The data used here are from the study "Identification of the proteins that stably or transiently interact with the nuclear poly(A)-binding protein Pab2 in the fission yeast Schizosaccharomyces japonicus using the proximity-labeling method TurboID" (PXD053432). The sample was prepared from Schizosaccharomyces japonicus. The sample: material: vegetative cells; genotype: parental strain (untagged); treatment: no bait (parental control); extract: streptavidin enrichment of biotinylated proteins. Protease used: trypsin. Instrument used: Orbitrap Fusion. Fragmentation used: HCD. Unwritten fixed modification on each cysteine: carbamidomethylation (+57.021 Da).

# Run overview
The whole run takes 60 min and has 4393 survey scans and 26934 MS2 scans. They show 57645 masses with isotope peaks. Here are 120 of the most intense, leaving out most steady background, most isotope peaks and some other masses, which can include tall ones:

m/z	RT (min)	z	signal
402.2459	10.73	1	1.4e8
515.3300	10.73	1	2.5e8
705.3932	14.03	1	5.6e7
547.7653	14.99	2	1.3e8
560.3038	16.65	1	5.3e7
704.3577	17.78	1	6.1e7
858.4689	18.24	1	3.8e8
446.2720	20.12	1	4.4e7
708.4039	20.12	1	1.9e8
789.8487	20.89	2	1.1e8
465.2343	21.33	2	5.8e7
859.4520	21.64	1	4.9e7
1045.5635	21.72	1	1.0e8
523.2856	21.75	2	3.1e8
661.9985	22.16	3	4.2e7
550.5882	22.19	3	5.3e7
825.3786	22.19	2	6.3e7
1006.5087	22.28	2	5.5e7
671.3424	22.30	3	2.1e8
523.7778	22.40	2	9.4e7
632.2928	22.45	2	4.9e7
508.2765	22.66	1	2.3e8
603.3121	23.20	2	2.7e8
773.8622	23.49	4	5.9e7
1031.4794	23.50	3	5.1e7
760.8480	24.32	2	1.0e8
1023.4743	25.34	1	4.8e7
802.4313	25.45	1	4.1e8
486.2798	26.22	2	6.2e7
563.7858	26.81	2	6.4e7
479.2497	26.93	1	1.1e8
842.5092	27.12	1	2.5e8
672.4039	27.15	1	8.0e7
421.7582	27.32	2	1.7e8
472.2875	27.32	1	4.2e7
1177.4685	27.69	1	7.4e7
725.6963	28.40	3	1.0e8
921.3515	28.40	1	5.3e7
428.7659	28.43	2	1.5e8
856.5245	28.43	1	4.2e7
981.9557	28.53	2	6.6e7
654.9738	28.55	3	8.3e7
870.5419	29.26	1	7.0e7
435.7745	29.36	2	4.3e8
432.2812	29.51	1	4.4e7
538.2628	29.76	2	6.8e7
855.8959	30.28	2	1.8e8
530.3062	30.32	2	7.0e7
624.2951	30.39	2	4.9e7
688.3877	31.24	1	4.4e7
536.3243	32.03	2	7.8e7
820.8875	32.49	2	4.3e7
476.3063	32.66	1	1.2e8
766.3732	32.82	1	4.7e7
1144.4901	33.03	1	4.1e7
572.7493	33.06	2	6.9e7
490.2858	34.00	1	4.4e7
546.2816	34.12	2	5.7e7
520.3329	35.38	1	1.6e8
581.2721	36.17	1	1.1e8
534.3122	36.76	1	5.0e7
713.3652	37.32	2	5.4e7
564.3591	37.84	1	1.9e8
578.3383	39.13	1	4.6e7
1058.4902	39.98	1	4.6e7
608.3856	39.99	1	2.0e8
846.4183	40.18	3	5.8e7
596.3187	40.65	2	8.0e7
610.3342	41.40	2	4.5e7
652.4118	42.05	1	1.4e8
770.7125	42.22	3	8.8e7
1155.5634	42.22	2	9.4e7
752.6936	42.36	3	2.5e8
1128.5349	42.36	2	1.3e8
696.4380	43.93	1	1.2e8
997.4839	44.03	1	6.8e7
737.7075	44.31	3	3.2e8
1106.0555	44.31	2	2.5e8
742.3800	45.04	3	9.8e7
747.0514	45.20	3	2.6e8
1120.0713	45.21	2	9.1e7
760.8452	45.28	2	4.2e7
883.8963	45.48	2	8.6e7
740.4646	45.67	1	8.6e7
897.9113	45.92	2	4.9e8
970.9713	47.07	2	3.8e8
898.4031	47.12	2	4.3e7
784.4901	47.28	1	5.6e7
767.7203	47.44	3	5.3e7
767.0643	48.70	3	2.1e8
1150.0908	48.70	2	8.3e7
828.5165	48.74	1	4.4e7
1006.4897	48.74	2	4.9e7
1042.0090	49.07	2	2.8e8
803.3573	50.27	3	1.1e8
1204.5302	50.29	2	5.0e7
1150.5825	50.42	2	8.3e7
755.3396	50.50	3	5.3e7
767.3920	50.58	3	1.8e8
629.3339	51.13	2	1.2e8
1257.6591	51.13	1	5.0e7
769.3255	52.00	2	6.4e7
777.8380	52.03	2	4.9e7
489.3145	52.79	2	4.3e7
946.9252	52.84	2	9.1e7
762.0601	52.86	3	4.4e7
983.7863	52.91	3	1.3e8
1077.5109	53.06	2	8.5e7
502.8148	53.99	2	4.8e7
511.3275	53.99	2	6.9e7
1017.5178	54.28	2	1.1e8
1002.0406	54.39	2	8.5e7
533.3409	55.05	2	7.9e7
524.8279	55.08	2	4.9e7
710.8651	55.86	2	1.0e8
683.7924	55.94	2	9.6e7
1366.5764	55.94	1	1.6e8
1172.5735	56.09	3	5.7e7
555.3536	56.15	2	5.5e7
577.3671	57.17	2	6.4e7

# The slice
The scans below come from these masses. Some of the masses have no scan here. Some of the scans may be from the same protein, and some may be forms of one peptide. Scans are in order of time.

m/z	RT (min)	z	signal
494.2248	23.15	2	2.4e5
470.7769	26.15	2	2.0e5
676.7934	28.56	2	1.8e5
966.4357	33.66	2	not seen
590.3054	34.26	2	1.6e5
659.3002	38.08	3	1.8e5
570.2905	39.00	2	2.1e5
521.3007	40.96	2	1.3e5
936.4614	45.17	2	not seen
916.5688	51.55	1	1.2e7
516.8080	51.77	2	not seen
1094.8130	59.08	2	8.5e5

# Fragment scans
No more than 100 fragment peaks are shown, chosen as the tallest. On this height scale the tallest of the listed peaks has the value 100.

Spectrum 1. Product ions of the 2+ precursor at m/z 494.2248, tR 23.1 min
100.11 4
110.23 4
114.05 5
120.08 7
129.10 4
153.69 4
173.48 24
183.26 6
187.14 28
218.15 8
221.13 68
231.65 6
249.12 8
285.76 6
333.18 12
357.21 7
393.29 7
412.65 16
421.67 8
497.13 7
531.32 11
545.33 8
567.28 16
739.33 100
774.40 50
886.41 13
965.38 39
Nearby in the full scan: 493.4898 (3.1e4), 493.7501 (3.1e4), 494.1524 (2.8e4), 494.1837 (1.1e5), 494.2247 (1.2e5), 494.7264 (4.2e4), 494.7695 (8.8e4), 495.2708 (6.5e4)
Candidate sequences:
  TFGDAYDAK (0.99)
Protein: Acireductone dioxygenase (adi1, B6JVA2)
Ion assignments: 739.33 -> y7 | 221.13 -> a2 | 567.28 -> y5 | 333.18 -> y3 | 218.15 -> y2 | 249.12 -> b2 | 120.08 -> immonium F | 129.10 -> y1-H2O

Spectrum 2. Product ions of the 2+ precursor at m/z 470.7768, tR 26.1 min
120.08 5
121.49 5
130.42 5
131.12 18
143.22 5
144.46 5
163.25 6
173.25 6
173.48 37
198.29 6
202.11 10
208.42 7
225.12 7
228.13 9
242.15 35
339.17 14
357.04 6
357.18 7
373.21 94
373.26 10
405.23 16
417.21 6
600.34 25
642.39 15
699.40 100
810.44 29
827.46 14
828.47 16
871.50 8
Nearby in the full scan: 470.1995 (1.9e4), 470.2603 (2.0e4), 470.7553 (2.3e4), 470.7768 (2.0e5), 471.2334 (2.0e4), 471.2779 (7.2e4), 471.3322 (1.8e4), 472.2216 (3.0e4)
Candidate sequences:
  LQVQVPEK (0.99)
Protein: ATP phosphoribosyltransferase (his1, B6K7N1)
Ion assignments: 699.40 -> y6 | 373.21 -> y3 | 242.15 -> b2 | 810.44 -> y7-NH3 | 600.34 -> y5 | 405.23 -> y7-H2O++ | 827.46 -> y7 | 228.13 -> int. QV | 225.12 -> b2-NH3

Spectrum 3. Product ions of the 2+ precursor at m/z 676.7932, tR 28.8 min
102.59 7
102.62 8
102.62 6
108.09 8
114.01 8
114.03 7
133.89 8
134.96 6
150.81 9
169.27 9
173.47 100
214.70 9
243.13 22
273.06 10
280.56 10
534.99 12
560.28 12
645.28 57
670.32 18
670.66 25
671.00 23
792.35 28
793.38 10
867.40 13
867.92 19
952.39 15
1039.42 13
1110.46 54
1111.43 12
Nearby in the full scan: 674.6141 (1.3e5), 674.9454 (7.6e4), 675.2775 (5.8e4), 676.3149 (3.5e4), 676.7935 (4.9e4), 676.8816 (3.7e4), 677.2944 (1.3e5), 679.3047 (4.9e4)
Candidate sequences:
  LEASCFPEDER (0.99)
Protein: Polyamine N-acetyltransferase (SJAG_02296, B6K232)
Ion assignments: 645.28 -> y5 | 1110.46 -> y9 | 792.35 -> y6 | 243.13 -> b2 | 952.39 -> y7 | 1039.42 -> y8

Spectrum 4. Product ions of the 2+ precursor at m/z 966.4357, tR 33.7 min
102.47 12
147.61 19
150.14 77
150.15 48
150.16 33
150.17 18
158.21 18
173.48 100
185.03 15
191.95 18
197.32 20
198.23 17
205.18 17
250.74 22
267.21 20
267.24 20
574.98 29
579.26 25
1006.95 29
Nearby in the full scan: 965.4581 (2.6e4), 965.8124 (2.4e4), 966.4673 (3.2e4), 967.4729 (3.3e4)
Candidate sequences: no reliable match

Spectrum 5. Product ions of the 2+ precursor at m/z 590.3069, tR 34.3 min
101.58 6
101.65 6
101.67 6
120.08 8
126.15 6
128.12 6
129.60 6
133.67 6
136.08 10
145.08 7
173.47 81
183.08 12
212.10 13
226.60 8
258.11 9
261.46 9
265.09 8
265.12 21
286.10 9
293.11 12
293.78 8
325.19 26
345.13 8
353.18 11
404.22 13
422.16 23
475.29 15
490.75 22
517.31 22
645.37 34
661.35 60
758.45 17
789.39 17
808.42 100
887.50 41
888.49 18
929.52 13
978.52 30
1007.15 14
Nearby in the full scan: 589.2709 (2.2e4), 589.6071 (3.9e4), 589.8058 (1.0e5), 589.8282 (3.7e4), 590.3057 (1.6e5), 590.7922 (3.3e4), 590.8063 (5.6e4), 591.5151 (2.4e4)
Candidate sequences:
  EAGLFADGTAVK isolated at M+1 (0.90)
Protein: Threonine dehydratase (tda1, B6JWQ1)
Ion assignments: 808.42 -> y8 | 661.35 -> y7 | 978.52 -> y10 | 475.29 -> y5 | 183.08 -> b2-H2O | 353.18 -> b4-H2O | 258.11 -> b3 | 120.08 -> immonium F
Probable co-eluting peptide: YEELQITAGR, 2+, precursor 590.30. Ions: 293.11 -> b2 | 404.22 -> y4 | 422.16 -> b3 | 517.31 -> y5 | 645.37 -> y6 | 758.45 -> y7 | 887.50 -> y8

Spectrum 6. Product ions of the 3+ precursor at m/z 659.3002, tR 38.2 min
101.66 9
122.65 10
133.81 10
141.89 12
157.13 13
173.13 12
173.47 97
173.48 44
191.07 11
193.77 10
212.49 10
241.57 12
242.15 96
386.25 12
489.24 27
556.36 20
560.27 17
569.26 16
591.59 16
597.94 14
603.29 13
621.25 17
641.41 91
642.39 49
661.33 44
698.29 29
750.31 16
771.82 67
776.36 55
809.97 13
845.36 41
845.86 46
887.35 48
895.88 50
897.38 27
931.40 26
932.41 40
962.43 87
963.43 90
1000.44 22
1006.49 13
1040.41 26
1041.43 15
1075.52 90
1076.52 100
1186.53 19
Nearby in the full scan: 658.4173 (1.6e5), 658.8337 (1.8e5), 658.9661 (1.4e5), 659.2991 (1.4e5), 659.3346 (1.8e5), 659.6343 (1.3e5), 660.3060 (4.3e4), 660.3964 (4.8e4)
Candidate sequences:
  LATFFEEHLHEDDESR isolated at M+1 (0.99)
Protein: Acireductone dioxygenase (adi1, B6JVA2)
Ion assignments: 771.82 -> y12++ | 895.88 -> y14++ | 887.35 -> y7 | 845.86 -> y13++ isotope | 845.36 -> y13++ | 698.29 -> y11++ | 931.40 -> y15++ | 1000.44 -> y8 | 621.25 -> y5 | 569.26 -> y9++ | 157.13 -> a2

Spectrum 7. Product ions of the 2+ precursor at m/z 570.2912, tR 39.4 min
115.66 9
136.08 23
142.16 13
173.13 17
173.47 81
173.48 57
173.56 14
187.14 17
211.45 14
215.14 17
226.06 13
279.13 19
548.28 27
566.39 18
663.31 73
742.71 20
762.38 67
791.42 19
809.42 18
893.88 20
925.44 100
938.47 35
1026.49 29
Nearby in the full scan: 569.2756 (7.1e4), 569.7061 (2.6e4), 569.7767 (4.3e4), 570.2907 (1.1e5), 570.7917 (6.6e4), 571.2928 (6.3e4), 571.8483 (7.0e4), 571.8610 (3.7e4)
Candidate sequences:
  LTYVDEFPR (0.98)
Protein: Aminotransferase class I and II (SJAG_04988, B6K8B1)
Ion assignments: 925.44 -> y7 | 663.31 -> y5 | 762.38 -> y6 | 1026.49 -> y8 | 548.28 -> y4 | 136.08 -> immonium Y | 187.14 -> a2 | 215.14 -> b2

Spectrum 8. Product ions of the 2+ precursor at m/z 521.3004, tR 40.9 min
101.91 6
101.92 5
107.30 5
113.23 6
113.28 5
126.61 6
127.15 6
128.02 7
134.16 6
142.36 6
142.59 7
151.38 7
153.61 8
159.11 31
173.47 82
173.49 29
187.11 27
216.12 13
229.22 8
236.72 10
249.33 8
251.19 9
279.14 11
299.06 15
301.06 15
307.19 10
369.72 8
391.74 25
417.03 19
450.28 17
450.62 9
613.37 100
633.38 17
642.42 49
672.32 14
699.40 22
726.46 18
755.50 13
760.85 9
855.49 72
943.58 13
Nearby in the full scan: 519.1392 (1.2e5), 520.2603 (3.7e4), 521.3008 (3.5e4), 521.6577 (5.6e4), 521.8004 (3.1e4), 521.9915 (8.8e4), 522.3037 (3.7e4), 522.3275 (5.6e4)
Candidate sequences:
  SVELPEVIR (0.50)
  anything else (0.50)
Protein: Threonine dehydratase (tda1, B6JWQ1), if the peptide is right
Ion assignments: 613.37 -> y5 | 855.49 -> y7 | 159.11 -> a2 | 187.11 -> b2 | 726.46 -> y6 | 307.19 -> y5++

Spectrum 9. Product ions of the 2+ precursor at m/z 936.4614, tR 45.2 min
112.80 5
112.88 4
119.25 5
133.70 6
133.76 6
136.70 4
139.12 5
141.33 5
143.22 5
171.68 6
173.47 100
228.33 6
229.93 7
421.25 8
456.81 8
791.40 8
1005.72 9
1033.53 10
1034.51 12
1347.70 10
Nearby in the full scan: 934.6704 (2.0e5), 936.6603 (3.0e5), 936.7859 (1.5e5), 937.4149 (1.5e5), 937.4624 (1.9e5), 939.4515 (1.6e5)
Candidate sequences:
  TLYM[+15.9949]SGGIQNCPIVFR (0.60)
  anything else (0.40)
Protein: Pyruvate dehydrogenase E1 component subunit beta (pdb1, B6K381), if the peptide is right
Ion assignments: 1347.70 -> y12 | 1033.53 -> y8 | 421.25 -> y3

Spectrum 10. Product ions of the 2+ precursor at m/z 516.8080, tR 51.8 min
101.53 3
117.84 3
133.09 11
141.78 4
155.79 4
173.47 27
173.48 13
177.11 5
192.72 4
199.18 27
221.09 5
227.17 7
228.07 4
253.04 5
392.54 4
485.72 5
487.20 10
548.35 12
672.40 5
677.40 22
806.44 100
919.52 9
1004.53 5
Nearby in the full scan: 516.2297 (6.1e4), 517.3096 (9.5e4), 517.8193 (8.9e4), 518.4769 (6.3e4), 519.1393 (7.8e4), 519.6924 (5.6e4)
Candidate sequences:
  LIEELIFR (0.99)
Protein: Polyamine N-acetyltransferase (SJAG_02296, B6K232)
Ion assignments: 806.44 -> y6 | 199.18 -> a2 | 677.40 -> y5 | 548.35 -> y4 | 919.52 -> y7 | 227.17 -> b2

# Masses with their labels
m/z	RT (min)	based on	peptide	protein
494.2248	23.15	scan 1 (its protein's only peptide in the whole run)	TFGDAYDAK	adi1 (rests on one peptide)
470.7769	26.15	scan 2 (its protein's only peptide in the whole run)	LQVQVPEK	his1 (rests on one peptide)
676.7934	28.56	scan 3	LEASCFPEDER	Polyamine N-acetyltransferase (B6K232)
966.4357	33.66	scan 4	unassigned	-
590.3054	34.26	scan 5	EAGLFADGTAVK isolated at M+1	tda1
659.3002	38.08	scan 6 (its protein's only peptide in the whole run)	LATFFEEHLHEDDESR isolated at M+1	adi1 (rests on one peptide)
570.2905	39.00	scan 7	LTYVDEFPR	Aminotransferase class I and II (B6K8B1)
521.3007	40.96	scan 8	SVELPEVIR (uncertain)	tda1, if the peptide is right
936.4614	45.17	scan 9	TLYM[+15.9949]SGGIQNCPIVFR (uncertain)	pdb1, if the peptide is right
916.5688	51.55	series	probably a PEG-type polymer or detergent, one of a series 44.026 Da apart in neutral mass	-
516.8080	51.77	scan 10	LIEELIFR	Polyamine N-acetyltransferase (B6K232)
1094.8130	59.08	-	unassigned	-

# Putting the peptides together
- Scans 1 and 6: 2 peptides of Acireductone dioxygenase (adi1, B6JVA2). These scans cover residues 69-93 of its 176 residues.
- Scans 3 and 10: 2 peptides of Polyamine N-acetyltransferase (SJAG_02296, B6K232). These scans cover residues 18-28 and 107-114 of its 165 residues.